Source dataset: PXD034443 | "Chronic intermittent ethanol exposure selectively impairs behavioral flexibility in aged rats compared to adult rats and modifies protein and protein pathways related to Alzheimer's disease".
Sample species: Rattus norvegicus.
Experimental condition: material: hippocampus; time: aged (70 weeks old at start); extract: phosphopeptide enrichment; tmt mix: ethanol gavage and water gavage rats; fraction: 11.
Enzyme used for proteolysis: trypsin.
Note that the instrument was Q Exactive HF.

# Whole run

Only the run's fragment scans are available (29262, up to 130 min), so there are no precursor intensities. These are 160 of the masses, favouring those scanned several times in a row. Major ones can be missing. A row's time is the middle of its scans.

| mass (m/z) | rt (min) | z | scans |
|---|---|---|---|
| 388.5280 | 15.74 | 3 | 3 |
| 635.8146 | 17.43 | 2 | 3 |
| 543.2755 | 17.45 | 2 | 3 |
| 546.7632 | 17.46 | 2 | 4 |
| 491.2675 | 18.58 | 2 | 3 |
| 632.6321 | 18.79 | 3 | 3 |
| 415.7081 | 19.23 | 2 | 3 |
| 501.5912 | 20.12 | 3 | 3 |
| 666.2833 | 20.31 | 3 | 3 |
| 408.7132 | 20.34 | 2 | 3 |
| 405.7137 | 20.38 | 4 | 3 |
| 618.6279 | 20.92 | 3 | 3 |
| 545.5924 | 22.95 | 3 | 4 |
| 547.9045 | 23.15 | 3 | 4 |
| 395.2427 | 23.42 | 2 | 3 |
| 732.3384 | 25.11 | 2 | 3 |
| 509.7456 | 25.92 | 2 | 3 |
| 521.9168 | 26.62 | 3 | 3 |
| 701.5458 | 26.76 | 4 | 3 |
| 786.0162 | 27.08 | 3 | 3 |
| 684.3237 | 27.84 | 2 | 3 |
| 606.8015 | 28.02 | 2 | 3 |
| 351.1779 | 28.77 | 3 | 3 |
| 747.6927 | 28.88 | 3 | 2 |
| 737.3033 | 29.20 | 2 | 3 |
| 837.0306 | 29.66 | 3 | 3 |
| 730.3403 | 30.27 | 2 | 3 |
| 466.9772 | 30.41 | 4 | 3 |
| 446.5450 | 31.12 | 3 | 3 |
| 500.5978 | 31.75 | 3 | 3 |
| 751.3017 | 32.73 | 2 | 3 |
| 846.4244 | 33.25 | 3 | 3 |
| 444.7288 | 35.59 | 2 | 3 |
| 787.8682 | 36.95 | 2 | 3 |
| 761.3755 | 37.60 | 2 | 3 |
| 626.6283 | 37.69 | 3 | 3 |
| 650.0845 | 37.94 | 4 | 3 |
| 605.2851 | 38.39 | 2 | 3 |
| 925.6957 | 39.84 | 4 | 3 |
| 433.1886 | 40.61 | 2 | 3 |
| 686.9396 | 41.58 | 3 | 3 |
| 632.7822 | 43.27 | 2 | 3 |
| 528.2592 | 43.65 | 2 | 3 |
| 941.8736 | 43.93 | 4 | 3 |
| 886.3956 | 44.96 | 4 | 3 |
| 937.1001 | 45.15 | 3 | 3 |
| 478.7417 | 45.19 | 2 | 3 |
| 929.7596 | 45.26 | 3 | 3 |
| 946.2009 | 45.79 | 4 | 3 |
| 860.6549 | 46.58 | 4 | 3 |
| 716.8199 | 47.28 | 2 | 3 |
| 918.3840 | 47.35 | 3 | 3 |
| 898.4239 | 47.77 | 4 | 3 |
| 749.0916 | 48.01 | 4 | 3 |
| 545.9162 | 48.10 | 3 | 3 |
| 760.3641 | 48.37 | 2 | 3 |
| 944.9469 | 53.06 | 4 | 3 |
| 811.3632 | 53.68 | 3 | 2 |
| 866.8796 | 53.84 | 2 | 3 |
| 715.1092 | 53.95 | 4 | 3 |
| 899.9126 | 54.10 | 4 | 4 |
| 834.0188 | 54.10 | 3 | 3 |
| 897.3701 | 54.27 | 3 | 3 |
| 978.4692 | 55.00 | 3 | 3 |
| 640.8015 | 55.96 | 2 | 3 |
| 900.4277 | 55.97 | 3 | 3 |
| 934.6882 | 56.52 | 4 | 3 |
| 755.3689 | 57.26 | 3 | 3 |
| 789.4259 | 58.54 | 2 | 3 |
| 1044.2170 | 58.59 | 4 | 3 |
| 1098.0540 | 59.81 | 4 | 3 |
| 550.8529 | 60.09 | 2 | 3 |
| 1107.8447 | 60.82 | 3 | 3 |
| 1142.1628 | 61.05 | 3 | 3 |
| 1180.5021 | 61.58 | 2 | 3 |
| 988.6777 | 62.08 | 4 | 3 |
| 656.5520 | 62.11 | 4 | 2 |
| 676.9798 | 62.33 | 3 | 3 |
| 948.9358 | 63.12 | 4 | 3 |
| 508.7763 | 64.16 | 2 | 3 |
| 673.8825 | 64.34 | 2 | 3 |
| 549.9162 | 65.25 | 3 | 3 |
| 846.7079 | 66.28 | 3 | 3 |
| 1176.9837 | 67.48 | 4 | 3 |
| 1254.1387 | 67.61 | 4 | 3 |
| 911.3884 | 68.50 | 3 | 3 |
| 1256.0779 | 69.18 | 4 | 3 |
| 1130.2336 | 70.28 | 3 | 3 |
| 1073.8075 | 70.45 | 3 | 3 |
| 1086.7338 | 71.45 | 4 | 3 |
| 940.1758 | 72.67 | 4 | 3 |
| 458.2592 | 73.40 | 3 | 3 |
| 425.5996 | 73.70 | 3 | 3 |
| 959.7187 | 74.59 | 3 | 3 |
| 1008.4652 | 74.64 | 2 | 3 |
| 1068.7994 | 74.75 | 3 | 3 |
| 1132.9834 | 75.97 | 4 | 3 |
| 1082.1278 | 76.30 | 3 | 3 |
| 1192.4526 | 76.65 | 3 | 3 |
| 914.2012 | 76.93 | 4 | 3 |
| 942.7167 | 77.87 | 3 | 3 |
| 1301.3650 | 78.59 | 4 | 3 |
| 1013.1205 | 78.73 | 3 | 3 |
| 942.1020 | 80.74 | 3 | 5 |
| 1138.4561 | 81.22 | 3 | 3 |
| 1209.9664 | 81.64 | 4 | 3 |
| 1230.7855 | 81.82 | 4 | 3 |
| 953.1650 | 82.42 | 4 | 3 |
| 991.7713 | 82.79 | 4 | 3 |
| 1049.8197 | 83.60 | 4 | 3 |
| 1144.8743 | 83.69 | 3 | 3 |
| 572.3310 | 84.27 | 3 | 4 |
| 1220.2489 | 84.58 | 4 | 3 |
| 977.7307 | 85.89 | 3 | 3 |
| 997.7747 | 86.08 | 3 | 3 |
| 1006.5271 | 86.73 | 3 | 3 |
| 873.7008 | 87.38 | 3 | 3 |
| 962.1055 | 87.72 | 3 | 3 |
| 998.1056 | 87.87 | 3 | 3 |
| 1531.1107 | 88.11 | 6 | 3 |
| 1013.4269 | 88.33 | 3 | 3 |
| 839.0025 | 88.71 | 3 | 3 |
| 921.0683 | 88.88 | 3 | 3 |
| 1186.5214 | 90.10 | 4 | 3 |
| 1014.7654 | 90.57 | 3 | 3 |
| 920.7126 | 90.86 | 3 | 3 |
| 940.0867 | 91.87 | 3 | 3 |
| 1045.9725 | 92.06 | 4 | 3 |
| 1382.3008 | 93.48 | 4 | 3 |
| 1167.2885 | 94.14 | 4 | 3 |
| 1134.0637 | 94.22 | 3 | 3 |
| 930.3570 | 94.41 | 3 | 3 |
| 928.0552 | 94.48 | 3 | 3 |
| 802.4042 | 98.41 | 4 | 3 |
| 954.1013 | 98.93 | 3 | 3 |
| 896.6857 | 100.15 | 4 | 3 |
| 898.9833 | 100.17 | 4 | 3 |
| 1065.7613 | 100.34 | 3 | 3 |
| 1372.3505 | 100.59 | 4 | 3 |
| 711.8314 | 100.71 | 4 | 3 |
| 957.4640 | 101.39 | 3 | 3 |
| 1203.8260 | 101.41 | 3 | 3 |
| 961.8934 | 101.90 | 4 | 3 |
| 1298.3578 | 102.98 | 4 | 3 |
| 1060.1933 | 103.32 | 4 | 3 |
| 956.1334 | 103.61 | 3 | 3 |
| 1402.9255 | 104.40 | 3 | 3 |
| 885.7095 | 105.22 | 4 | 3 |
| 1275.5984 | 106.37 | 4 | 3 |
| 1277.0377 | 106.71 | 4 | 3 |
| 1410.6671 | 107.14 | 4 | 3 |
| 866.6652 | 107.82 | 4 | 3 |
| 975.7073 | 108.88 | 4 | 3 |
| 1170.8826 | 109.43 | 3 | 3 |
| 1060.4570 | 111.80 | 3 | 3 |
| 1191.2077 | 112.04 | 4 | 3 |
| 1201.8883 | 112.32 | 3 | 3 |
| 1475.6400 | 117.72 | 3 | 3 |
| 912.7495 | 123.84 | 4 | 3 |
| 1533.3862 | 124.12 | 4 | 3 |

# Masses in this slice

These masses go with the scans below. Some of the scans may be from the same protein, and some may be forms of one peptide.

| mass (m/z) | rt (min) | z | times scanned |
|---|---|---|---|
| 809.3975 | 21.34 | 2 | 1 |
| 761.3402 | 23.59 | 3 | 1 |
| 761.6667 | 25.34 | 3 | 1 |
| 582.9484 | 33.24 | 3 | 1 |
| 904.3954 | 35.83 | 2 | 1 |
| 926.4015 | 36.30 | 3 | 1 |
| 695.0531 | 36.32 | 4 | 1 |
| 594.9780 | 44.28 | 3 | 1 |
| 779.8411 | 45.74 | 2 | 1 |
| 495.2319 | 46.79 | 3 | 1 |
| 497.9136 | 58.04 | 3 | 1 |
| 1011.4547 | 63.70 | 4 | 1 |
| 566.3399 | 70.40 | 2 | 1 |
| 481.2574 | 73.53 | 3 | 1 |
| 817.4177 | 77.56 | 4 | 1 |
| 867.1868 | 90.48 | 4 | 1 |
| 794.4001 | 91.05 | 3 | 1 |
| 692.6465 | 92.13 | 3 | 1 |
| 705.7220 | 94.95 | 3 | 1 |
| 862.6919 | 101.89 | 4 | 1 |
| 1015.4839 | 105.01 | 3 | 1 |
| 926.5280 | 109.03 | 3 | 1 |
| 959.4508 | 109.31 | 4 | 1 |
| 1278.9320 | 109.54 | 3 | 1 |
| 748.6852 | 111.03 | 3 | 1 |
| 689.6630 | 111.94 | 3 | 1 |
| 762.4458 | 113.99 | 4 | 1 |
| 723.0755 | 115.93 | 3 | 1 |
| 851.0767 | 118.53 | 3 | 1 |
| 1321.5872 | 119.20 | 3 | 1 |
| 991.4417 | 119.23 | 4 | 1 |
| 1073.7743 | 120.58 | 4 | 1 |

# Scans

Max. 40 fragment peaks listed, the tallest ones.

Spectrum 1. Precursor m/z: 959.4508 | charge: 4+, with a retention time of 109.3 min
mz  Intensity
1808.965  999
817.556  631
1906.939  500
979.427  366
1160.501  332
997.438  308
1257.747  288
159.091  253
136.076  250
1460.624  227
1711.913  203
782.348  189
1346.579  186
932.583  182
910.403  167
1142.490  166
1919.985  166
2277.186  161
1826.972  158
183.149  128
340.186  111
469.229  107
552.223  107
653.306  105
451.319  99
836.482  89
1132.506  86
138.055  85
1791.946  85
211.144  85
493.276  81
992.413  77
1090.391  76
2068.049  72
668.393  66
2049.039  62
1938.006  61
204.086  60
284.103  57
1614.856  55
Top hit: [+304.2071]-GMC[+57.0215]EQSYWNPLEEPPC[+57.0215]QS[+79.9663]PLDDPLRK[+304.2071]
How sure: 0.99
Protein: Tetratricopeptide repeat protein 7B (Ttc7b, A0A8I6A7F1)
What each peak is: 1808.965 is y13-H3PO4; 817.556 is y4; 1906.939 is y13; 979.427 is b6-H2O; 1160.501 is b7; 997.438 is b6; 1257.747 is y8; 159.091 is immonium W; 136.076 is immonium Y; 1460.624 is b9; 1711.913 is y12-H3PO4; 782.348 is b4; 1346.579 is b8; 932.583 is y5; 910.403 is b5; 1142.490 is b7-H2O; 2277.186 is y17-H3PO4; 183.149 is internal PL-CO; 340.186 is internal PLE; 469.229 is internal PLEE; 653.306 is b3; 451.319 is y1; 1132.506 is a7; 211.144 is internal PL; 493.276 is b2; 1938.006 is y14-H3PO4; 1614.856 is y11-H3PO4

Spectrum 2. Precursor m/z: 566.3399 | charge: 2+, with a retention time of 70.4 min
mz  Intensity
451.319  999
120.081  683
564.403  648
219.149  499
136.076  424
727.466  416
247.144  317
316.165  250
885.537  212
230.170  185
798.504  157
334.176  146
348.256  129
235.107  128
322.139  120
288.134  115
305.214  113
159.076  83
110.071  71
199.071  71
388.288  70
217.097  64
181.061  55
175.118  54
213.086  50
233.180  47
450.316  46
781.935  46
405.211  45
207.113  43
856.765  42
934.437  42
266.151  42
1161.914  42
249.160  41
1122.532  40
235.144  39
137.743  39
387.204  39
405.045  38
Top hit: VFSAYIK[+304.2071]
How sure: 0.98
Protein: Actin-related protein 2/3 complex subunit 1A (Arpc1a, Q99PD4)
What each peak is: 451.319 is y1; 120.081 is immonium F; 564.403 is y2; 219.149 is a2; 136.076 is immonium Y; 727.466 is y3; 247.144 is b2; 316.165 is b3-H2O; 885.537 is y5; 798.504 is y4; 334.176 is b3; 235.107 is internal FS; 322.139 is internal SAY; 305.214 is whole tag; 159.076 is internal SA; 217.097 is internal FS-H2O; 405.211 is b4; 207.113 is internal FS-CO; 387.204 is b4-H2O

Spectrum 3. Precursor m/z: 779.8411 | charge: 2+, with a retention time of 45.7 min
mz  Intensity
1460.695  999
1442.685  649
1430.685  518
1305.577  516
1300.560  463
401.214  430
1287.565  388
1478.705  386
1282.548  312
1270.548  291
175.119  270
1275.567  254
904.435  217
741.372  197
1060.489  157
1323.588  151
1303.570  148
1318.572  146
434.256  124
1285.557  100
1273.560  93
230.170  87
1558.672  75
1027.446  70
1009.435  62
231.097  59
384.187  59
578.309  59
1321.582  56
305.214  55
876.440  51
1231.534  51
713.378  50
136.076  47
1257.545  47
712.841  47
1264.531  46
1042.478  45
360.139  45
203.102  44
Top hit: [+304.2071]-ESGYYSS[+79.9663]PER
How sure: 0.90
Alternative assignments: [+304.2071]-ESGYYS[+79.9663]SPER (0.10)
Too few site-determining ions to place the modification firmly.
Protein: non-specific serine/threonine protein kinase (Nuak1, D3ZQN8)
What each peak is for the first candidate: 401.214 is y3; 175.119 is y1; 904.435 is b5; 741.372 is b4; 1060.489 is b7-H3PO4; 434.256 is b1; 1558.672 is prec; 1027.446 is y9-H3PO4; 384.187 is y3-NH3; 578.309 is b3; 305.214 is whole tag; 876.440 is a5; 713.378 is a4; 136.076 is immonium Y

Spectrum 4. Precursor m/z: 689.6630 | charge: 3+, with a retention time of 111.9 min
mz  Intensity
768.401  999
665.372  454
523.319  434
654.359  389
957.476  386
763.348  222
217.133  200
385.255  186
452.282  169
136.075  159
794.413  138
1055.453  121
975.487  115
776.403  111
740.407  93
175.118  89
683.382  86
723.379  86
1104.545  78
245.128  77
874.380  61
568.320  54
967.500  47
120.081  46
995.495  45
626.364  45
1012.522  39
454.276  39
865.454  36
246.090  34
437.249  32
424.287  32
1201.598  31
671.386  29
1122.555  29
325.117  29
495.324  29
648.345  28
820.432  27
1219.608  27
Top hit: [+304.2071]-FAMNPFYEPNS[+79.9663]PIR
How sure: 0.99
Protein: Trafficking protein particle complex subunit 2B (Trappc2b, D3ZVF4)
What each peak is: 768.401 is b4; 665.372 is y6-H3PO4; 523.319 is b2; 654.359 is b3; 957.476 is y8-H3PO4; 763.348 is y6; 217.133 is internal PF-CO; 385.255 is y3; 452.282 is b1; 136.075 is immonium Y; 794.413 is y7-H3PO4; 1055.453 is y8; 740.407 is a4; 175.118 is y1; 1104.545 is y9-H3PO4; 245.128 is internal PF; 874.380 is y7-H2O; 568.320 is y5-H3PO4; 120.081 is immonium F; 995.495 is b6-NH3; 626.364 is a3; 1012.522 is b6; 454.276 is y4-H3PO4; 865.454 is b5; 246.090 is internal MN; 424.287 is a1; 1201.598 is y10-H3PO4; 495.324 is a2

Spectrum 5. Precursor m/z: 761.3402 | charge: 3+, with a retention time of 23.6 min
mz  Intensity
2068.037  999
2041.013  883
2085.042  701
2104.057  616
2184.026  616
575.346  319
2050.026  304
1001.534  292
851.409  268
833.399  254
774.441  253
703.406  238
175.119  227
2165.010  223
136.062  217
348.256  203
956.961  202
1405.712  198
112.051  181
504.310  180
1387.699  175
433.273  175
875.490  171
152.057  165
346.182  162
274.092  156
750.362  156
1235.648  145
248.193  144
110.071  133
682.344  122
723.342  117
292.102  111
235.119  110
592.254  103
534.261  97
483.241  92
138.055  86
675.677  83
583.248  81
Top hit: [+304.2071]-QAAQATGS[+79.9663]PHTS[+79.9663]PTHGGGR
How sure: 0.65
Alternative assignments: [+304.2071]-QAAQATGS[+79.9663]PHTSPT[+79.9663]HGGGR (0.30)
Too few site-determining ions to place the modification firmly.
Protein: RCG62324, isoform CRA_b (rCG_62324, A6HAF7)
What each peak is for the first candidate: 575.346 is b3; 1001.534 is b8-H3PO4; 851.409 is y9-H3PO4; 774.441 is b5; 703.406 is b4; 175.119 is y1; 504.310 is b2; 433.273 is b1; 875.490 is b6; 346.182 is y4; 750.362 is y8-H3PO4; 1235.648 is b10-H3PO4; 110.071 is immonium H; 592.254 is y11^2; 483.241 is y5; 583.248 is y11-H2O^2

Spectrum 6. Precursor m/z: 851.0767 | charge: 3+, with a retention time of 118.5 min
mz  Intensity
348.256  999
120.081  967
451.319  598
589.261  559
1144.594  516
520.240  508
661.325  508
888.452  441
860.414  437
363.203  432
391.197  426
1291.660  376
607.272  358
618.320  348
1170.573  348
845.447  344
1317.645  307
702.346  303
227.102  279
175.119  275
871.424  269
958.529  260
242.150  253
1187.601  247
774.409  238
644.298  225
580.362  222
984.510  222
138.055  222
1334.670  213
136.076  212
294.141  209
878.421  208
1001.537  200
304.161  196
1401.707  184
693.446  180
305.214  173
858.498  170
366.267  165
Top hit: not identified

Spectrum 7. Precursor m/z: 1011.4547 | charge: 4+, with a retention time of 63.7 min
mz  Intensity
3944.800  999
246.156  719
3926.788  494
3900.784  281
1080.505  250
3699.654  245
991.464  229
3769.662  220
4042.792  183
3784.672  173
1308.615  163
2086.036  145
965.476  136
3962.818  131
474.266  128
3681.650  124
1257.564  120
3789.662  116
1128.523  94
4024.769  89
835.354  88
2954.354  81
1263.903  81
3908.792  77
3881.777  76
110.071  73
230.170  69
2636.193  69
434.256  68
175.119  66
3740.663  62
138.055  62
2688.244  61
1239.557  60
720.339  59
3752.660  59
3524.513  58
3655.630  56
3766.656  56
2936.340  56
Top hit: [+304.2071]-EGEAAGGDHETES[+79.9663]TSDK[+304.2071]ETDIDDRYGDLDAR
How sure: 0.30
Alternative assignments: [+304.2071]-EGEAAGGDHETESTS[+79.9663]DK[+304.2071]ETDIDDRYGDLDAR (0.30); [+304.2071]-EGEAAGGDHETEST[+79.9663]SDK[+304.2071]ETDIDDRYGDLDAR (0.15); [+304.2071]-EGEAAGGDHET[+79.9663]ESTSDK[+304.2071]ETDIDDRYGDLDAR (0.10)
Too few site-determining ions to place the modification firmly.
Protein: Phosphatidate cytidylyltransferase 1 (Cds1, O35052)
What each peak is for the first candidate: 246.156 is y2; 1080.505 is y9; 3699.654 is b29-H3PO4; 991.464 is b8; 4042.792 is prec; 1308.615 is y11; 2086.036 is y15; 965.476 is y8; 474.266 is y4; 1257.564 is b10; 1128.523 is b9; 2954.354 is y23-H3PO4; 110.071 is immonium H; 434.256 is b1; 175.119 is y1; 2688.244 is y21-H3PO4; 1239.557 is b10-H2O

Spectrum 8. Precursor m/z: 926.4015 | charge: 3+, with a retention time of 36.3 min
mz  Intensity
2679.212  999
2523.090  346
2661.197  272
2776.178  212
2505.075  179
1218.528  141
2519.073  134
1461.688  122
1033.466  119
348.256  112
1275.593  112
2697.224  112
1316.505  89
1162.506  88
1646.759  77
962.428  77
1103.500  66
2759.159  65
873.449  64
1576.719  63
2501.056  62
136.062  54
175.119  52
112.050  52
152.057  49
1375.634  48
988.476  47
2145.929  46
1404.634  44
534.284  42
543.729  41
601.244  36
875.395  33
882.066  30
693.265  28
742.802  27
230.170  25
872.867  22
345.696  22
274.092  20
Top hit: [+304.2071]-GGDRNS[+79.9663]DDDSVLEASSSQHSSSR
How sure: 0.99
Protein: RCG21227, isoform CRA_a (Fbrsl1, A6J2A4)
What each peak is: 1218.528 is b9-H3PO4; 1461.688 is y14; 1033.466 is y10; 1275.593 is y12; 1316.505 is b9; 1162.506 is y11; 1646.759 is b13-H3PO4; 962.428 is y9; 1103.500 is b8-H3PO4; 873.449 is b6-H3PO4; 1576.719 is y15; 175.119 is y1; 988.476 is b7-H3PO4; 2145.929 is y20-H3PO4; 1404.634 is b11-H3PO4; 534.284 is b3; 543.729 is b7^2; 601.244 is b8^2; 875.395 is y8; 693.265 is b10-H2O^2; 742.802 is b11-H2O^2; 872.867 is b13^2; 345.696 is b4^2

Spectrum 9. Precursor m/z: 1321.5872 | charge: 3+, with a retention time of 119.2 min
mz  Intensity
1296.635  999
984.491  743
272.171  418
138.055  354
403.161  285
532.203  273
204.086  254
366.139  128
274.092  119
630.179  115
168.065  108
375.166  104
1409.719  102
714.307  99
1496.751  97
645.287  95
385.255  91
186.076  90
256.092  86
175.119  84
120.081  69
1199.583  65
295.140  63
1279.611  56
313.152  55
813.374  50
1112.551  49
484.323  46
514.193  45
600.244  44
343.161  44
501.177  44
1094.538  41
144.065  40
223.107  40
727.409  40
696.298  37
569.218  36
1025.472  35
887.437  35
Top hit: [+42.0106]-SGS[+79.9663]FELSVQDLNDLLSDGSGC[+57.0215]YSLPSQPC[+57.0215]NEVIPR
How sure: 0.55
Alternative assignments: [+42.0106]-S[+79.9663]GSFELSVQDLNDLLSDGSGC[+57.0215]YSLPSQPC[+57.0215]NEVIPR (0.35)
Too few site-determining ions to place the modification firmly.
Protein: Dual specificity protein phosphatase (Dusp3, A0ABK0LDS2)
What each peak is for the first candidate: 1296.635 is y11; 984.491 is y8; 272.171 is y2; 403.161 is b4-H3PO4; 532.203 is b5-H3PO4; 630.179 is b5; 1409.719 is y12; 1496.751 is y13; 645.287 is b6-H3PO4; 385.255 is y3; 256.092 is b3-H3PO4; 175.119 is y1; 120.081 is immonium F; 1199.583 is y10; 295.140 is internal PSQ-H2O; 1279.611 is y11-NH3; 313.152 is internal PSQ; 1112.551 is y9; 484.323 is y4; 600.244 is internal PC[+57.0215]NEV; 343.161 is internal VQD; 501.177 is internal PC[+57.0215]NE; 1094.538 is y9-H2O; 727.409 is y6; 887.437 is y7

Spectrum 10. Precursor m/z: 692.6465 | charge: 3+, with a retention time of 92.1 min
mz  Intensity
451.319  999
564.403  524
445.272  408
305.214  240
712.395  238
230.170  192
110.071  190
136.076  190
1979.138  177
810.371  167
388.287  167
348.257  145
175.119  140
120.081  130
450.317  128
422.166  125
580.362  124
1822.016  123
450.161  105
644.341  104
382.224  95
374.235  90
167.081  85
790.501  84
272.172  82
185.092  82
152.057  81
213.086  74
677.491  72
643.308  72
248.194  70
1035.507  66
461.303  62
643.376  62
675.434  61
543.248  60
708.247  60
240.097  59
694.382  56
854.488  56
Top hit: unknown

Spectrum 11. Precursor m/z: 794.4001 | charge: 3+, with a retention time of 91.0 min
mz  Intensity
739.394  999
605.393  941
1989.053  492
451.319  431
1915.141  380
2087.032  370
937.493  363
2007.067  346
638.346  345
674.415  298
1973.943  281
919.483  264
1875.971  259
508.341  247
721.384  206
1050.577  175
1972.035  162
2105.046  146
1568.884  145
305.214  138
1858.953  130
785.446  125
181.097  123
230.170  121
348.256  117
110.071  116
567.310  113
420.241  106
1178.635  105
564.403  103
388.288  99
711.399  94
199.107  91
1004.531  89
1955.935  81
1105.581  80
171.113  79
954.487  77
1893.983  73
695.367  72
Top hit: [+304.2071]-DFATPTLQTSDQS[+79.9663]PGK[+304.2071]
How sure: 0.98
Protein: Ring finger protein 213 (Rnf213, A0A8I6AKP6)
What each peak is: 739.394 is b4; 605.393 is y3; 451.319 is y1; 937.493 is b6; 638.346 is b3; 674.415 is y4-H3PO4; 919.483 is b6-H2O; 508.341 is y2; 721.384 is b4-H2O; 1050.577 is b7; 305.214 is whole tag; 181.097 is internal TP-H2O; 567.310 is b2; 420.241 is b1; 1178.635 is b8; 711.399 is a4; 199.107 is internal TP; 1004.531 is y7-H3PO4; 1105.581 is y8-H3PO4; 171.113 is internal TP-CO

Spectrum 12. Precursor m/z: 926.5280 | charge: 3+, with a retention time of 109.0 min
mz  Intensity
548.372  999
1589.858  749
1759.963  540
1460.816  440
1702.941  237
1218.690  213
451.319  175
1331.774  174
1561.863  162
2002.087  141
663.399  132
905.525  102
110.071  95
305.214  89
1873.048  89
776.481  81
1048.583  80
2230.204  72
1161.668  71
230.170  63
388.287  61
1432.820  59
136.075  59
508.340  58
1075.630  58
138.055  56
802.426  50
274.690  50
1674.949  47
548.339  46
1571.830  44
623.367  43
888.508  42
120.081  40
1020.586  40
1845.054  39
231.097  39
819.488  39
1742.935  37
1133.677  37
Top hit: [+304.2071]-RPFTQNLGLEELGIELDPK[+304.2071]
How sure: 0.99
Protein: Dihydrolipoyl dehydrogenase, mitochondrial (Dld, Q6P6R2)
What each peak is: 548.372 is y2; 1589.858 is b11; 1759.963 is b13; 1460.816 is b10; 1702.941 is b12; 1218.690 is b8; 451.319 is y1; 1331.774 is b9; 1561.863 is a11; 2002.087 is b15; 663.399 is y3; 905.525 is y5; 305.214 is whole tag; 1873.048 is b14; 776.481 is y4; 1048.583 is b6; 2230.204 is b17; 1161.668 is b7; 1432.820 is a10; 1075.630 is y7; 274.690 is y2^2; 1674.949 is a12; 120.081 is immonium F; 1020.586 is a6; 1845.054 is a14; 1742.935 is b13-NH3; 1133.677 is a7

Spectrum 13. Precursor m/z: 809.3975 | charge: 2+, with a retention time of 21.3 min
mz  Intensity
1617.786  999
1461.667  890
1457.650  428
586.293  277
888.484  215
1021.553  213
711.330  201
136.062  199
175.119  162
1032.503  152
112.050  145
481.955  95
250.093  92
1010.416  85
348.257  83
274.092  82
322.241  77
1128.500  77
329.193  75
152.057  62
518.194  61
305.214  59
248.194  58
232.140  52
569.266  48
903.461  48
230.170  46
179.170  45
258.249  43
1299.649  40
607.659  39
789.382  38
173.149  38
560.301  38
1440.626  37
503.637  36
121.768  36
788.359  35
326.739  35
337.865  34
Top hit: [+304.2071]-GQGGGGGAGEPGGAER
How sure: 0.80
Protein: Adenylate cyclase type 1 (Adcy1, A0ABK0LB28), if the peptide is right
What each peak is: 1617.786 is prec; 586.293 is y6; 175.119 is y1; 1032.503 is b10; 1128.500 is y14; 305.214 is whole tag; 569.266 is y6-NH3; 903.461 is b9

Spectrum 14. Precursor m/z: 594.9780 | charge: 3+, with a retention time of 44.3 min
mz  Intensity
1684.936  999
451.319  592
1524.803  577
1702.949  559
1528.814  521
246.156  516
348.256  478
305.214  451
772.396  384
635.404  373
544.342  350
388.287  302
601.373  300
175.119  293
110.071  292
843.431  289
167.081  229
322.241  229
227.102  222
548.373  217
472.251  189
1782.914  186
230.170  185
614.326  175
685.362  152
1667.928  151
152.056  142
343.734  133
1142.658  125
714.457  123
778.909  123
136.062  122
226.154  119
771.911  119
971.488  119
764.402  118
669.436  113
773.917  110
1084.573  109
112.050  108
Top hit: [+304.2071]-RAS[+79.9663]LQASAAAPEAR
How sure: 0.99
Protein: AMP deaminase 2 (Ampd2, Q02356)
What each peak is: 246.156 is y2; 305.214 is whole tag; 772.396 is y8; 601.373 is b3-H3PO4; 175.119 is y1; 843.431 is y9; 472.251 is y4; 1782.914 is prec; 614.326 is y6; 685.362 is y7; 1142.658 is b9-H3PO4; 714.457 is b4-H3PO4; 971.488 is y10; 1084.573 is y11

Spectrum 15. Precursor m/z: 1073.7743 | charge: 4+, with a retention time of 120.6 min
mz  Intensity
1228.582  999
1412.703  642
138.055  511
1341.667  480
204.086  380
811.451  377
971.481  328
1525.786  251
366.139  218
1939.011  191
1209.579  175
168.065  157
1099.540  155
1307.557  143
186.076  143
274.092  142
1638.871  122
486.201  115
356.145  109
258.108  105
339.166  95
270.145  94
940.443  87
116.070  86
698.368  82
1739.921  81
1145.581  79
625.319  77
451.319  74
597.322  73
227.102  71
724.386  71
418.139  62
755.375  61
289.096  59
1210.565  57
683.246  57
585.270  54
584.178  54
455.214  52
Top hit: [+304.2071]-YETLC[+57.0215]QELALITQAVQSEM[+15.9949]LETIPEEVGIVM[+15.9949]S[+79.9663]PGP
How sure: 0.99
Protein: AMP deaminase 2 (Ampd2, Q02356)
What each peak is: 1228.582 is b7; 1412.703 is b9; 1341.667 is b8; 811.451 is b4; 971.481 is b5; 1525.786 is b10; 1939.011 is b14; 1209.579 is y12-H3PO4; 1099.540 is b6; 1307.557 is y12; 1638.871 is b11; 486.201 is y5-H3PO4; 356.145 is internal PEE; 258.108 is internal QE; 339.166 is y4-H3PO4; 270.145 is y3; 116.070 is y1; 698.368 is b3; 1739.921 is b12; 625.319 is internal PEEVGI; 597.322 is b2; 227.102 is internal PE; 418.139 is internal C[+57.0215]QE; 755.375 is y8-H3PO4; 289.096 is internal C[+57.0215]Q; 1210.565 is b7-H2O; 683.246 is y6; 585.270 is y6-H3PO4; 584.178 is y5; 455.214 is internal PEEV

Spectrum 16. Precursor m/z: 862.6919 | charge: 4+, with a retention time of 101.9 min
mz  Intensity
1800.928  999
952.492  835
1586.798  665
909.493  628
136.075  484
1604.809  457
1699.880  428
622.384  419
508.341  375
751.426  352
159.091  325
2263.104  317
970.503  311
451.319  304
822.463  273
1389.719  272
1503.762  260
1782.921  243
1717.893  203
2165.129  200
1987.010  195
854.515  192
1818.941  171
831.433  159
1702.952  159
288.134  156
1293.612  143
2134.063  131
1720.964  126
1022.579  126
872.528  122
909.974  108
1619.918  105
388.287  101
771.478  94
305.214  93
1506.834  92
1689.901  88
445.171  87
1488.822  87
Top hit: [+304.2071]-RQS[+79.9663]LTPPPQNTITWEEYISAENGK[+304.2071]
How sure: 0.85
Alternative assignments: [+304.2071]-RQSLT[+79.9663]PPPQNTITWEEYISAENGK[+304.2071] (0.15)
Too few site-determining ions to place the modification firmly.
Protein: Ankyrin repeat domain-containing protein 13C-like (Ankrd13c, A0A8I5ZQR9)
What each peak is for the first candidate: 1800.928 is b13-H2O; 952.492 is b5-H2O; 1586.798 is b11-H2O; 909.493 is y6; 136.075 is immonium Y; 1604.809 is b11; 1699.880 is b12-H2O; 622.384 is y3; 508.341 is y2; 751.426 is y4; 159.091 is immonium W; 2263.104 is b16; 970.503 is b5; 451.319 is y1; 822.463 is y5; 1389.719 is b9; 1503.762 is b10; 1717.893 is b12; 2165.129 is b16-H3PO4; 1987.010 is b14-H2O; 1818.941 is b13; 288.134 is internal TW; 2134.063 is b15; 1720.964 is b13-H3PO4; 1022.579 is y7; 872.528 is b5-H3PO4; 909.974 is b13^2; 1619.918 is b12-H3PO4; 771.478 is b4-H3PO4; 305.214 is whole tag; 1506.834 is b11-H3PO4; 1689.901 is a12; 445.171 is internal WEE

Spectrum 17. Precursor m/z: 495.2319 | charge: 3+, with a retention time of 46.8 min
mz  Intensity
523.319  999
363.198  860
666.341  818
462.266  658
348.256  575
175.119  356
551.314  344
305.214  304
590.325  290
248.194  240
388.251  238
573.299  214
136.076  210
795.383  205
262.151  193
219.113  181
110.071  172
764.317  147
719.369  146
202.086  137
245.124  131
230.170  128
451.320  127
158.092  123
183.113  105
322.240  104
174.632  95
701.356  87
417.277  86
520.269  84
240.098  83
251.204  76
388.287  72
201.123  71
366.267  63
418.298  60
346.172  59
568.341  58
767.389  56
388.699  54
Top hit: [+304.2071]-T[+79.9663]YDEQVTSR as its M+1 isotope
How sure: 0.99
Protein: Dual 3',5'-cyclic-AMP and -GMP phosphodiesterase 11A (Pde11a, Q8VID6)
What each peak is: 363.198 is y3; 666.341 is b3-H3PO4; 462.266 is y4; 175.119 is y1; 551.314 is b2-H3PO4; 305.214 is whole tag; 590.325 is y5; 573.299 is y5-NH3; 136.076 is immonium Y; 795.383 is b4-H3PO4; 262.151 is y2; 764.317 is b3; 719.369 is y6; 245.124 is y2-NH3; 158.092 is y1-NH3; 183.113 is internal VT-H2O; 701.356 is y6-H2O; 201.123 is internal VT; 346.172 is y3-NH3

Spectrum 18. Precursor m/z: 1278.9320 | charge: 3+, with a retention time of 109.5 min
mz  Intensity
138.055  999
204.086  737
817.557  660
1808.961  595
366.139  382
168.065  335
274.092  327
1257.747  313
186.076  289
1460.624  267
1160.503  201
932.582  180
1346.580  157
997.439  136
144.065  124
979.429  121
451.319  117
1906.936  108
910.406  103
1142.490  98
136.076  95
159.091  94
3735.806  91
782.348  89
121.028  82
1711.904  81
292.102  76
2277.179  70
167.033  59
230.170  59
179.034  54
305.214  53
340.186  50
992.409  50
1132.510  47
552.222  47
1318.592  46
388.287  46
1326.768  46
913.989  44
Same neutral mass as scan 1, at another charge and at about the same time. Recurring here: that scan's b7, b8, b9, y1, y4, y5, y8 and y13.
Top hit: [+304.2071]-GMC[+57.0215]EQSYWNPLEEPPC[+57.0215]QS[+79.9663]PLDDPLRK[+304.2071]
How sure: 0.99
Protein: Tetratricopeptide repeat protein 7B (Ttc7b, A0A8I6A7F1)
What each peak is: 817.557 is y4; 1808.961 is y13-H3PO4; 1257.747 is y8; 1460.624 is b9; 1160.503 is b7; 932.582 is y5; 1346.580 is b8; 997.439 is b6; 979.429 is b6-H2O; 451.319 is y1; 1906.936 is y13; 910.406 is b5; 1142.490 is b7-H2O; 136.076 is immonium Y; 159.091 is immonium W; 782.348 is b4; 1711.904 is y12-H3PO4; 2277.179 is y17-H3PO4; 305.214 is whole tag; 340.186 is internal PLE; 1132.510 is a7; 1318.592 is a8; 1326.768 is y9-H3PO4

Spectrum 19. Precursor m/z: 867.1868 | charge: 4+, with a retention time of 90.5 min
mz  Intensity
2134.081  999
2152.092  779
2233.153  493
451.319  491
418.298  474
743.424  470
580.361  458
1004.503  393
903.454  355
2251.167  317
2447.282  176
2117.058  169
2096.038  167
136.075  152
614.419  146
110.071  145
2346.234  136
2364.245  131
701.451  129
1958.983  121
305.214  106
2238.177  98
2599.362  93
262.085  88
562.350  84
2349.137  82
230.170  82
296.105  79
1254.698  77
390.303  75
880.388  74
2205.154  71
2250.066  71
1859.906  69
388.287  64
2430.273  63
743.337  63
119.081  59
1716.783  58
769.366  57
Top hit: [+304.2071]-LPVSS[+79.9663]STSNLHVDREQDVITC[+57.0215]YEK[+304.2071]
How sure: 0.40
Alternative assignments: [+304.2071]-LPVSSS[+79.9663]TSNLHVDREQDVITC[+57.0215]YEK[+304.2071] (0.30); [+304.2071]-LPVSSSTS[+79.9663]NLHVDREQDVITC[+57.0215]YEK[+304.2071] (0.15); [+304.2071]-LPVSSST[+79.9663]SNLHVDREQDVITC[+57.0215]YEK[+304.2071] (0.10)
Too few site-determining ions to place the modification firmly.
Protein: Tetratricopeptide repeat protein 7B (Ttc7b, A0A8I6A7F1)
What each peak is for the first candidate: 2152.092 is b17-H3PO4; 451.319 is y1; 418.298 is b1; 743.424 is y3; 580.361 is y2; 1004.503 is y5; 903.454 is y4; 2251.167 is b18-H3PO4; 2096.038 is y14; 136.075 is immonium Y; 614.419 is b3; 110.071 is immonium H; 2364.245 is b19-H3PO4; 701.451 is b4; 1958.983 is y13; 305.214 is whole tag; 262.085 is internal TC[+57.0215]; 562.350 is y2-H2O; 2349.137 is b18; 390.303 is a1; 2250.066 is b17; 1859.906 is y12

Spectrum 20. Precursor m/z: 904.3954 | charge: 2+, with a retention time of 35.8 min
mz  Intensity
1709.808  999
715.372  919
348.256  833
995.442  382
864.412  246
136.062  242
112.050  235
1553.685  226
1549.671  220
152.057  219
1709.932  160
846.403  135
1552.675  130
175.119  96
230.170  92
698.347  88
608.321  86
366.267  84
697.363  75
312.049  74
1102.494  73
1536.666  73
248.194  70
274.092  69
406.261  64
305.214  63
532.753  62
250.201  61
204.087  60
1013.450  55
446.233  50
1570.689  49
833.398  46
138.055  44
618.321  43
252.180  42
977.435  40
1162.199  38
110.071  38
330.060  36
Top hit: [+304.2071]-TSDC[+57.0215]SAS[+79.9663]PPTSASR
How sure: 0.75
Alternative assignments: [+304.2071]-TSDC[+57.0215]S[+79.9663]ASPPTSASR (0.10)
Too few site-determining ions to place the modification firmly.
Protein: Crystallin beta-gamma domain containing 3 (Crybg3, M0RDY6)
What each peak is for the first candidate: 715.372 is y7; 995.442 is b7-H3PO4; 175.119 is y1; 698.347 is y7-NH3; 608.321 is b3; 697.363 is y7-H2O; 1102.494 is y11-H3PO4; 406.261 is b1; 305.214 is whole tag; 618.321 is y6

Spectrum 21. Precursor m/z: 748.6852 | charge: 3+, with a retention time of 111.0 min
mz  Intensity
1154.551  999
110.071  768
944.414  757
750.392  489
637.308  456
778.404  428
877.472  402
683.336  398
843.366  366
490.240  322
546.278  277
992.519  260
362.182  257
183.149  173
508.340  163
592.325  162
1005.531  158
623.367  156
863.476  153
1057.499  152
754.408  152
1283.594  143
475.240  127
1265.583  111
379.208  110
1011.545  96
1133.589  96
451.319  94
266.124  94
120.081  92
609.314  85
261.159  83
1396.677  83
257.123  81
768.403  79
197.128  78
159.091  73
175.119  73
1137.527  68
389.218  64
Top hit: [+42.0106]-S[+79.9663]LHQFLLEPITC[+57.0215]HAWNR
How sure: 0.99
Protein: Actin-related protein 2/3 complex subunit 1A (Arpc1a, Q99PD4)
What each peak is: 1154.551 is y9; 110.071 is immonium H; 944.414 is y7; 750.392 is b6-H3PO4; 637.308 is b5-H3PO4; 683.336 is y5; 843.366 is y6; 490.240 is b4-H3PO4; 546.278 is y4; 992.519 is b8-H3PO4; 362.182 is b3-H3PO4; 863.476 is b7-H3PO4; 1057.499 is y8; 1283.594 is y10; 475.240 is y3; 1265.583 is y10-H2O; 379.208 is internal LHQ; 266.124 is internal HQ; 120.081 is immonium F; 261.159 is internal FL; 1396.677 is y11; 159.091 is immonium W; 175.119 is y1; 1137.527 is y9-NH3; 389.218 is internal QFL
Probable second peptide in the scan: [+304.2071]-ASEWVQQVSGLMDGK[+304.2071], charge 3, m/z 748.40; its peaks: 451.319 is y1; 508.340 is y2; 592.325 is b3; 623.367 is y3; 754.408 is y4; 778.404 is b4; 877.472 is b5; 1005.531 is b6; 1011.545 is y7; 1133.589 is b7

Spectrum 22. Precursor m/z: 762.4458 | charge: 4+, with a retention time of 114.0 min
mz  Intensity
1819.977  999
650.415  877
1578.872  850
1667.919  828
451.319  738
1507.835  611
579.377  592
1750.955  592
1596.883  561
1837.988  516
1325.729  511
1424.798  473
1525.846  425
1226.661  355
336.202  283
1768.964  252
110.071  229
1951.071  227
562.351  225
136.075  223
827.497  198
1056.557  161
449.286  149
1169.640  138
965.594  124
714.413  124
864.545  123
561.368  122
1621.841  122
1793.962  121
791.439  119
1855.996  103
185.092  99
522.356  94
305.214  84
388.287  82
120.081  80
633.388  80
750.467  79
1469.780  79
Top hit: VVHLLNDQHLGVVTAATSLITTLAQK[+304.2071]
How sure: 0.99
Protein: AP-2 complex subunit alpha-2 (Ap2a2, P18484)
What each peak is: 650.415 is y3; 1578.872 is b15-H2O; 1667.919 is b16; 451.319 is y1; 1507.835 is b14-H2O; 579.377 is y2; 1750.955 is b17-H2O; 1596.883 is b15; 1837.988 is b18-H2O; 1325.729 is b12; 1424.798 is b13; 1525.846 is b14; 1226.661 is b11; 336.202 is b3; 1768.964 is b17; 110.071 is immonium H; 1951.071 is b19-H2O; 562.351 is y2-NH3; 1056.557 is b9; 449.286 is b4; 1169.640 is b10; 965.594 is y6; 864.545 is y5; 561.368 is y2-H2O; 791.439 is b7; 1855.996 is b18; 305.214 is whole tag; 633.388 is y3-NH3

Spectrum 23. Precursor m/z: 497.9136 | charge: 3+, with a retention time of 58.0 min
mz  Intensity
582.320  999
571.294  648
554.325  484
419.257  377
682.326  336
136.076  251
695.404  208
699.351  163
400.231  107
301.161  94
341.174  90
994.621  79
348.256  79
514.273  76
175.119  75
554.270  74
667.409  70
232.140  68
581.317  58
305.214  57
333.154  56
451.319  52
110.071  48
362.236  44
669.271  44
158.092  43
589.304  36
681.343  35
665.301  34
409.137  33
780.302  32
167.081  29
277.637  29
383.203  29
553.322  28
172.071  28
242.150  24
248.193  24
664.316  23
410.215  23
Top hit: [+304.2071]-GGYLQGNVS[+79.9663]GR
How sure: 0.99
Protein: Solute carrier family 7 member 11 (Slc7a11, A0ABK0LY33)
What each peak is: 582.320 is b3; 571.294 is y6-H3PO4; 554.325 is a3; 419.257 is b2; 136.076 is immonium Y; 695.404 is b4; 699.351 is y7-H3PO4; 400.231 is y4-H3PO4; 301.161 is y3-H3PO4; 514.273 is y5-H3PO4; 175.119 is y1; 667.409 is a4; 232.140 is y2; 305.214 is whole tag; 362.236 is b1; 669.271 is y6; 158.092 is y1-NH3; 780.302 is y7-NH3; 172.071 is internal GN; 242.150 is internal LQ

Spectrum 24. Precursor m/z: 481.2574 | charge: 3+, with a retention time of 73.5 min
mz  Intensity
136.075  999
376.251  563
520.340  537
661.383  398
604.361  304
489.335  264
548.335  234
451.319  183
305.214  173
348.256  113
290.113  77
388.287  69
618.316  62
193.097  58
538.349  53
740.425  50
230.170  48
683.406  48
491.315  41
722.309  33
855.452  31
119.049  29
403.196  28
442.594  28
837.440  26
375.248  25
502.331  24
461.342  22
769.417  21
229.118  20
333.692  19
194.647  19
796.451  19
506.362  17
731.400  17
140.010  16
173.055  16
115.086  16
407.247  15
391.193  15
Top hit: [+304.2071]-ALDGYS[+79.9663]K[+304.2071]
How sure: 0.99
Protein: AP-2 complex subunit alpha-2 (Ap2a2, P18484)
What each peak is: 136.075 is immonium Y; 376.251 is b1; 520.340 is y2-H3PO4; 661.383 is b4; 604.361 is b3; 489.335 is b2; 451.319 is y1; 305.214 is whole tag; 348.256 is a1; 618.316 is y2; 740.425 is y4-H3PO4; 683.406 is y3-H3PO4; 855.452 is y5-H3PO4; 461.342 is a2; 229.118 is internal LD; 173.055 is internal DG; 391.193 is y3^2

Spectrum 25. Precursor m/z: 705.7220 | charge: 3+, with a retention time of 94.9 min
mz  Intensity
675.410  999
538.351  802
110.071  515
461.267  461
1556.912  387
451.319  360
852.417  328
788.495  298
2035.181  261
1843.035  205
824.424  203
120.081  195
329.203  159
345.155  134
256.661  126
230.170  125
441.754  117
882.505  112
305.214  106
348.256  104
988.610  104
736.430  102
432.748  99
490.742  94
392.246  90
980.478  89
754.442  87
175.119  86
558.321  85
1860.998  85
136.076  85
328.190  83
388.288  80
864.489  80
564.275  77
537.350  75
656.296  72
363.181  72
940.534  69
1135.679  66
Top hit: [+304.2071]-SS[+79.9663]PPVQFSLLHSK[+304.2071]
How sure: 0.98
Protein: a variant or close relative of AP-2 complex subunit alpha-2 (Ap2a2, P18484)
What each peak is: 675.410 is y3; 538.351 is y2; 110.071 is immonium H; 461.267 is b2-H3PO4; 1556.912 is y11; 451.319 is y1; 852.417 is b5; 788.495 is y4; 824.424 is a5; 120.081 is immonium F; 329.203 is y3-H2O^2; 882.505 is b6-H3PO4; 305.214 is whole tag; 988.610 is y6; 392.246 is b1; 980.478 is b6; 754.442 is b5-H3PO4; 558.321 is b3-H3PO4; 656.296 is b3; 1135.679 is y7

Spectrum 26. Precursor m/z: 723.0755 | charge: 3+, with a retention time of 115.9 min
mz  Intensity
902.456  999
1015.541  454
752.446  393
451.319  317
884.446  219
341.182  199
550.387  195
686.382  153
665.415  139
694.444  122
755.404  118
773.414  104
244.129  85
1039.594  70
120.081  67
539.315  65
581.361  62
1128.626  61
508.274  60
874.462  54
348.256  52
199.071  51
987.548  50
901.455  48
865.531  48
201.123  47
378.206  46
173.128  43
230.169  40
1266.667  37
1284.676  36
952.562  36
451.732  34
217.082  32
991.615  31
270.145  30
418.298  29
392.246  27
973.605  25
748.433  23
Top hit: [+304.2071]-SFFSEIISSISDVK[+304.2071]
How sure: 0.99
Protein: Serine/threonine-protein phosphatase 2A 55 kDa regulatory subunit B alpha isoform (Ppp2r2a, P36876) (or a close relative)
What each peak is: 902.456 is b5; 1015.541 is b6; 752.446 is y4; 451.319 is y1; 884.446 is b5-H2O; 550.387 is y2; 686.382 is b3; 665.415 is y3; 755.404 is b4-H2O; 773.414 is b4; 1039.594 is y7; 120.081 is immonium F; 539.315 is b2; 1128.626 is b7; 874.462 is a5; 199.071 is internal SE-H2O; 987.548 is a6; 865.531 is y5; 201.123 is internal IS; 173.128 is internal IS-CO; 1284.676 is b9-H2O; 952.562 is y6; 217.082 is internal SE; 392.246 is b1

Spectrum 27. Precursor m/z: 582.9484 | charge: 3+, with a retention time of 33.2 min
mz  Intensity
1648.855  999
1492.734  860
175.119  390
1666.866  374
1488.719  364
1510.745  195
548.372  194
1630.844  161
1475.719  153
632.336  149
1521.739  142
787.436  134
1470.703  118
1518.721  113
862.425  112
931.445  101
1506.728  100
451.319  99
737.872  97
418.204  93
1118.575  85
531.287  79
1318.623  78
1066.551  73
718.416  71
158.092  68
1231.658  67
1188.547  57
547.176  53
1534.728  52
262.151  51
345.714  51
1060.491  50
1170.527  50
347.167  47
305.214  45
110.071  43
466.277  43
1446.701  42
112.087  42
Top hit: [+304.2071]-RQES[+79.9663]TETLAGDR
How sure: 0.95
Protein: TRAF3-interacting protein 1 (Traf3ip1, Q5XIN3)
What each peak is: 175.119 is y1; 632.336 is y6; 787.436 is b4-H3PO4; 862.425 is y8; 931.445 is y9-H3PO4; 737.872 is b11-H3PO4^2; 418.204 is y4; 1118.575 is b7-H3PO4; 531.287 is y5; 718.416 is b3; 158.092 is y1-NH3; 1231.658 is b8-H3PO4; 1188.547 is y11-H3PO4; 1060.491 is y10-H3PO4; 347.167 is y3; 305.214 is whole tag; 112.087 is immonium R-NH3

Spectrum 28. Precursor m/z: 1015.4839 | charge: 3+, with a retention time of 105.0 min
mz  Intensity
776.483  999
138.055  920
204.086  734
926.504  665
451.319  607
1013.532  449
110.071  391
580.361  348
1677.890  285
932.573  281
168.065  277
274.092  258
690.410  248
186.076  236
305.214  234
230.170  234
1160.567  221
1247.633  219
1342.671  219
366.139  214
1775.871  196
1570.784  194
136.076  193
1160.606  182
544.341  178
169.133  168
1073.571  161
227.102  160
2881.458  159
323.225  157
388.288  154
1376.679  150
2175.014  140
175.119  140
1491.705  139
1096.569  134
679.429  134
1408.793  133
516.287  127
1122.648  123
Top hit: [+304.2071]-SGALGHGEM[+15.9949]LS[+79.9663]LDESSFPALELNNR
How sure: 0.99
Protein: Sidekick cell adhesion molecule 2 (Sdk2, A0A0G2K999)
What each peak is: 926.504 is y8; 1013.532 is b8; 110.071 is immonium H; 690.410 is b5; 305.214 is whole tag; 1160.567 is b9; 1247.633 is y11; 1342.671 is b11-H3PO4; 1570.784 is b13-H3PO4; 1160.606 is y10; 1073.571 is y9; 1376.679 is y12; 175.119 is y1; 1491.705 is y13; 1096.569 is b9-CH4SO; 516.287 is y4

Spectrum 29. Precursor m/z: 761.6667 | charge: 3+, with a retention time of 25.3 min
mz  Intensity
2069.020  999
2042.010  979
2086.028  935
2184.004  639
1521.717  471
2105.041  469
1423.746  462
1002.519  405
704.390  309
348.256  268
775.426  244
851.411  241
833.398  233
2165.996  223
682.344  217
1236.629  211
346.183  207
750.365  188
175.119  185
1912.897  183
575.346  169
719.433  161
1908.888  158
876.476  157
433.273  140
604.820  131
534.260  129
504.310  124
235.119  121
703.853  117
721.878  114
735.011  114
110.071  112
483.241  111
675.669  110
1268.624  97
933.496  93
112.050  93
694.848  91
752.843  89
Top hit: [+304.2071]-QAAQ[+0.9840]AT[+79.9663]GSPHTSPT[+79.9663]HGGGR
How sure: 0.90
Protein: RCG62324, isoform CRA_b (rCG_62324, A6HAF7)
What each peak is: 1002.519 is b8-H3PO4; 704.390 is b4; 775.426 is b5; 851.411 is y9-H3PO4; 1236.629 is b10-H3PO4; 346.183 is y4; 750.365 is y8-H3PO4; 175.119 is y1; 575.346 is b3; 433.273 is b1; 504.310 is b2; 110.071 is immonium H; 483.241 is y5; 752.843 is b12-H2O^2

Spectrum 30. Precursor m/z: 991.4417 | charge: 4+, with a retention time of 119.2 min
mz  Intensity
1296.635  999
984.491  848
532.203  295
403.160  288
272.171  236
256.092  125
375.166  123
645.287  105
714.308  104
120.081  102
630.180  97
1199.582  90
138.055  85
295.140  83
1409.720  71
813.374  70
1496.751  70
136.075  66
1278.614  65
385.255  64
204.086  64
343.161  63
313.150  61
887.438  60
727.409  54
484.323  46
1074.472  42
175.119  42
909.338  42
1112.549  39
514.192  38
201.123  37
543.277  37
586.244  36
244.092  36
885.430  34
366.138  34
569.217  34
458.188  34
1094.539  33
Top hit: [+42.0106]-SGS[+79.9663]FELSVQDLNDLLSDGSGC[+57.0215]YSLPSQPC[+57.0215]NEVIPR
How sure: 0.65
Alternative assignments: [+42.0106]-S[+79.9663]GSFELSVQDLNDLLSDGSGC[+57.0215]YSLPSQPC[+57.0215]NEVIPR (0.35)
Too few site-determining ions to place the modification firmly.
Protein: Dual specificity protein phosphatase (Dusp3, A0ABK0LDS2)
What each peak is for the first candidate: 1296.635 is y11; 984.491 is y8; 532.203 is b5-H3PO4; 403.160 is b4-H3PO4; 272.171 is y2; 256.092 is b3-H3PO4; 645.287 is b6-H3PO4; 120.081 is immonium F; 630.180 is b5; 1199.582 is y10; 295.140 is internal PSQ-H2O; 1409.720 is y12; 1496.751 is y13; 136.075 is immonium Y; 1278.614 is y11-H2O; 385.255 is y3; 343.161 is internal VQD; 313.150 is internal PSQ; 887.438 is y7; 727.409 is y6; 484.323 is y4; 1074.472 is b10-H3PO4; 175.119 is y1; 1112.549 is y9; 201.123 is internal LS; 244.092 is internal QD; 458.188 is internal DLND; 1094.539 is y9-H2O

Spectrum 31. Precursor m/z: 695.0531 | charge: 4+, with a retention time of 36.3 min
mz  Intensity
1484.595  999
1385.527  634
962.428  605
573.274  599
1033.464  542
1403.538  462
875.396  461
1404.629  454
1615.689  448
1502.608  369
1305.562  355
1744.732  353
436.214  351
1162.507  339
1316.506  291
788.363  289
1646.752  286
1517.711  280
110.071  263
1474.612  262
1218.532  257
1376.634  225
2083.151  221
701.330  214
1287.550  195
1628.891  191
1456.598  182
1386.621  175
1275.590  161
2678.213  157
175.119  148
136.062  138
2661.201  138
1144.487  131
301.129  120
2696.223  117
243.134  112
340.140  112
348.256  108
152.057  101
Same neutral mass as scan 8, at another charge and at about the same time. Recurring here: scan 8's b9, y1, y8, y9, y10, y11 and y12.
Top hit: [+304.2071]-GGDRNS[+79.9663]DDDSVLEASSSQHSSSR
How sure: 0.99
Protein: RCG21227, isoform CRA_a (Fbrsl1, A6J2A4)
What each peak is: 1484.595 is b11-H2O; 1385.527 is b10-H2O; 962.428 is y9; 573.274 is y5; 1033.464 is y10; 1403.538 is b10; 875.396 is y8; 1404.629 is b11-H3PO4; 1615.689 is b12; 1502.608 is b11; 1305.562 is b10-H3PO4; 1744.732 is b13; 436.214 is y4; 1162.507 is y11; 1316.506 is b9; 788.363 is y7; 1646.752 is b13-H3PO4; 1517.711 is b12-H3PO4; 110.071 is immonium H; 1474.612 is a11; 1218.532 is b9-H3PO4; 701.330 is y6; 1275.590 is y12; 175.119 is y1; 1144.487 is y11-H2O; 243.134 is internal LE

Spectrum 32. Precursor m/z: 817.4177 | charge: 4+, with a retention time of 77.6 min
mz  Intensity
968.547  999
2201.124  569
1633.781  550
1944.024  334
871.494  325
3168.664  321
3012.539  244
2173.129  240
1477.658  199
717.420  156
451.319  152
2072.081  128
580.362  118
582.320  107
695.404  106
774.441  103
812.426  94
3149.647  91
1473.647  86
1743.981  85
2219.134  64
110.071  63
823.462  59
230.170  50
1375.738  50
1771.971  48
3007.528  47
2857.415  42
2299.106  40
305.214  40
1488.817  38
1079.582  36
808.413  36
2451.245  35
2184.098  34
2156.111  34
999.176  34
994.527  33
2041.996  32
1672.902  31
Top hit: [+304.2071]-GGYLQGNVS[+79.9663]GRLPSVGDQEPPGHEK[+304.2071]
How sure: 0.90
Alternative assignments: [+304.2071]-GGYLQGNVSGRLPS[+79.9663]VGDQEPPGHEK[+304.2071] (0.10)
Too few site-determining ions to place the modification firmly.
Protein: Solute carrier family 7 member 11 (Slc7a11, A0ABK0LY33)
What each peak is for the first candidate: 968.547 is y6; 2201.124 is b19-H3PO4; 1944.024 is b17-H3PO4; 871.494 is y5; 717.420 is y3; 451.319 is y1; 2072.081 is b18-H3PO4; 580.362 is y2; 582.320 is b3; 695.404 is b4; 774.441 is y4; 110.071 is immonium H; 823.462 is b5; 1375.738 is b11-H3PO4; 1771.971 is b15-H3PO4; 2299.106 is b19; 305.214 is whole tag; 1488.817 is b12-H3PO4; 1079.582 is y7-H2O; 994.527 is b7; 2041.996 is b17; 1672.902 is b14-H3PO4

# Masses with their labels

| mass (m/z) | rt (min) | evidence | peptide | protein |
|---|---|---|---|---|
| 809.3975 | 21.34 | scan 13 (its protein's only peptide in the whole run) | [+304.2071]-GQGGGGGAGEPGGAER (uncertain) | Adcy1, if the peptide is right (rests on one peptide) |
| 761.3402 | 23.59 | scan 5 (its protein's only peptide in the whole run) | [+304.2071]-QAAQATGS[+79.9663]PHTS[+79.9663]PTHGGGR (site uncertain) | RCG62324, isoform CRA_b (A6HAF7) (rests on one peptide) |
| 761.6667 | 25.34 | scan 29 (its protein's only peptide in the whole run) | [+304.2071]-QAAQ[+0.9840]AT[+79.9663]GSPHTSPT[+79.9663]HGGGR | RCG62324, isoform CRA_b (A6HAF7) (rests on one peptide) |
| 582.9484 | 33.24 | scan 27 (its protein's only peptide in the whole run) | [+304.2071]-RQES[+79.9663]TETLAGDR | Traf3ip1 (rests on one peptide) |
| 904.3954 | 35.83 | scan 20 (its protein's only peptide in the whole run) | [+304.2071]-TSDC[+57.0215]SAS[+79.9663]PPTSASR (site uncertain) | Crybg3 (rests on one peptide) |
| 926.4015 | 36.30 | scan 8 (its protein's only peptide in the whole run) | [+304.2071]-GGDRNS[+79.9663]DDDSVLEASSSQHSSSR | Fbrsl1 (rests on one peptide) |
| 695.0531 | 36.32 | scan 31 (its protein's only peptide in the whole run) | [+304.2071]-GGDRNS[+79.9663]DDDSVLEASSSQHSSSR | Fbrsl1 (rests on one peptide) |
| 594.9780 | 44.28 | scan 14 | [+304.2071]-RAS[+79.9663]LQASAAAPEAR | Ampd2 |
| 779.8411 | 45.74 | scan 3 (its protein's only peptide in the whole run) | [+304.2071]-ESGYYSS[+79.9663]PER (site uncertain) | Nuak1 (rests on one peptide) |
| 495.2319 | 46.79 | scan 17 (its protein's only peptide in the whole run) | [+304.2071]-T[+79.9663]YDEQVTSR as its M+1 isotope | Pde11a (rests on one peptide) |
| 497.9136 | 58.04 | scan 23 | [+304.2071]-GGYLQGNVS[+79.9663]GR | Slc7a11 |
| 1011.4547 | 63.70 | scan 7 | [+304.2071]-EGEAAGGDHETES[+79.9663]TSDK[+304.2071]ETDIDDRYGDLDAR (site uncertain) | Cds1 |
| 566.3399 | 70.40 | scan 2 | VFSAYIK[+304.2071] | Arpc1a |
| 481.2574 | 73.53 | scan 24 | [+304.2071]-ALDGYS[+79.9663]K[+304.2071] | Ap2a2 |
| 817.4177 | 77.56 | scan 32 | [+304.2071]-GGYLQGNVS[+79.9663]GRLPSVGDQEPPGHEK[+304.2071] (site uncertain) | Slc7a11 |
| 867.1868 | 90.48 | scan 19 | [+304.2071]-LPVSS[+79.9663]STSNLHVDREQDVITC[+57.0215]YEK[+304.2071] (site uncertain) | Ttc7b |
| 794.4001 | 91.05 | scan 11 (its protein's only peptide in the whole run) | [+304.2071]-DFATPTLQTSDQS[+79.9663]PGK[+304.2071] | Rnf213 (rests on one peptide) |
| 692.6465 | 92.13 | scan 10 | unknown | - |
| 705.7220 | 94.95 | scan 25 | [+304.2071]-SS[+79.9663]PPVQFSLLHSK[+304.2071] | a variant or close relative of Ap2a2 |
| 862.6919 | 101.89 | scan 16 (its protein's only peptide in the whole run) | [+304.2071]-RQS[+79.9663]LTPPPQNTITWEEYISAENGK[+304.2071] (site uncertain) | Ankrd13c (rests on one peptide) |
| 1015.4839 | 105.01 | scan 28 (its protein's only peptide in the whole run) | [+304.2071]-SGALGHGEM[+15.9949]LS[+79.9663]LDESSFPALELNNR | Sdk2 (rests on one peptide) |
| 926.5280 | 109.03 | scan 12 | [+304.2071]-RPFTQNLGLEELGIELDPK[+304.2071] | Dld |
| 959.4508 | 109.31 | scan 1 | [+304.2071]-GMC[+57.0215]EQSYWNPLEEPPC[+57.0215]QS[+79.9663]PLDDPLRK[+304.2071] | Ttc7b |
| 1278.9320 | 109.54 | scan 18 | [+304.2071]-GMC[+57.0215]EQSYWNPLEEPPC[+57.0215]QS[+79.9663]PLDDPLRK[+304.2071] | Ttc7b |
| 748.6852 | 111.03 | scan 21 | [+42.0106]-S[+79.9663]LHQFLLEPITC[+57.0215]HAWNR | Arpc1a |
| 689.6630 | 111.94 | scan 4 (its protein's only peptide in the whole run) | [+304.2071]-FAMNPFYEPNS[+79.9663]PIR | Trappc2b (rests on one peptide) |
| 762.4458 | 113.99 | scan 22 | VVHLLNDQHLGVVTAATSLITTLAQK[+304.2071] | Ap2a2 |
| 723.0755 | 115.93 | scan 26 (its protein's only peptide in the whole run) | [+304.2071]-SFFSEIISSISDVK[+304.2071] | Ppp2r2a (or a close relative) (rests on one peptide) |
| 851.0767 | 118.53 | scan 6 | unknown | - |
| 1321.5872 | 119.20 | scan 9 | [+42.0106]-SGS[+79.9663]FELSVQDLNDLLSDGSGC[+57.0215]YSLPSQPC[+57.0215]NEVIPR (site uncertain) | Dusp3 |
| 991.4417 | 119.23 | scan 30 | [+42.0106]-SGS[+79.9663]FELSVQDLNDLLSDGSGC[+57.0215]YSLPSQPC[+57.0215]NEVIPR (site uncertain) | Dusp3 |
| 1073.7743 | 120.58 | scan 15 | [+304.2071]-YETLC[+57.0215]QELALITQAVQSEM[+15.9949]LETIPEEVGIVM[+15.9949]S[+79.9663]PGP | Ampd2 |

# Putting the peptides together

- Scans 1, 18 and 19: 2 peptides of Tetratricopeptide repeat protein 7B (Ttc7b, A0A8I6A7F1). These scans cover residues 155-178 and 272-297 of its 914 residues.
- Scans 2 and 21: 2 peptides of Actin-related protein 2/3 complex subunit 1A (Arpc1a, Q99PD4). These scans cover residues 2-18 and 168-174 of its 370 residues.
- Scans 14 and 15: 2 peptides of AMP deaminase 2 (Ampd2, Q02356). These scans cover residues 19-32 and 790-824 of its 824 residues.
- Scans 22, 24 and 25: 3 peptides of AP-2 complex subunit alpha-2 (Ap2a2, P18484) or of its close relatives.
- Scans 23 and 32: 2 peptides of Solute carrier family 7 member 11 (Slc7a11, A0ABK0LY33). These scans cover residues 48-72 of its 537 residues.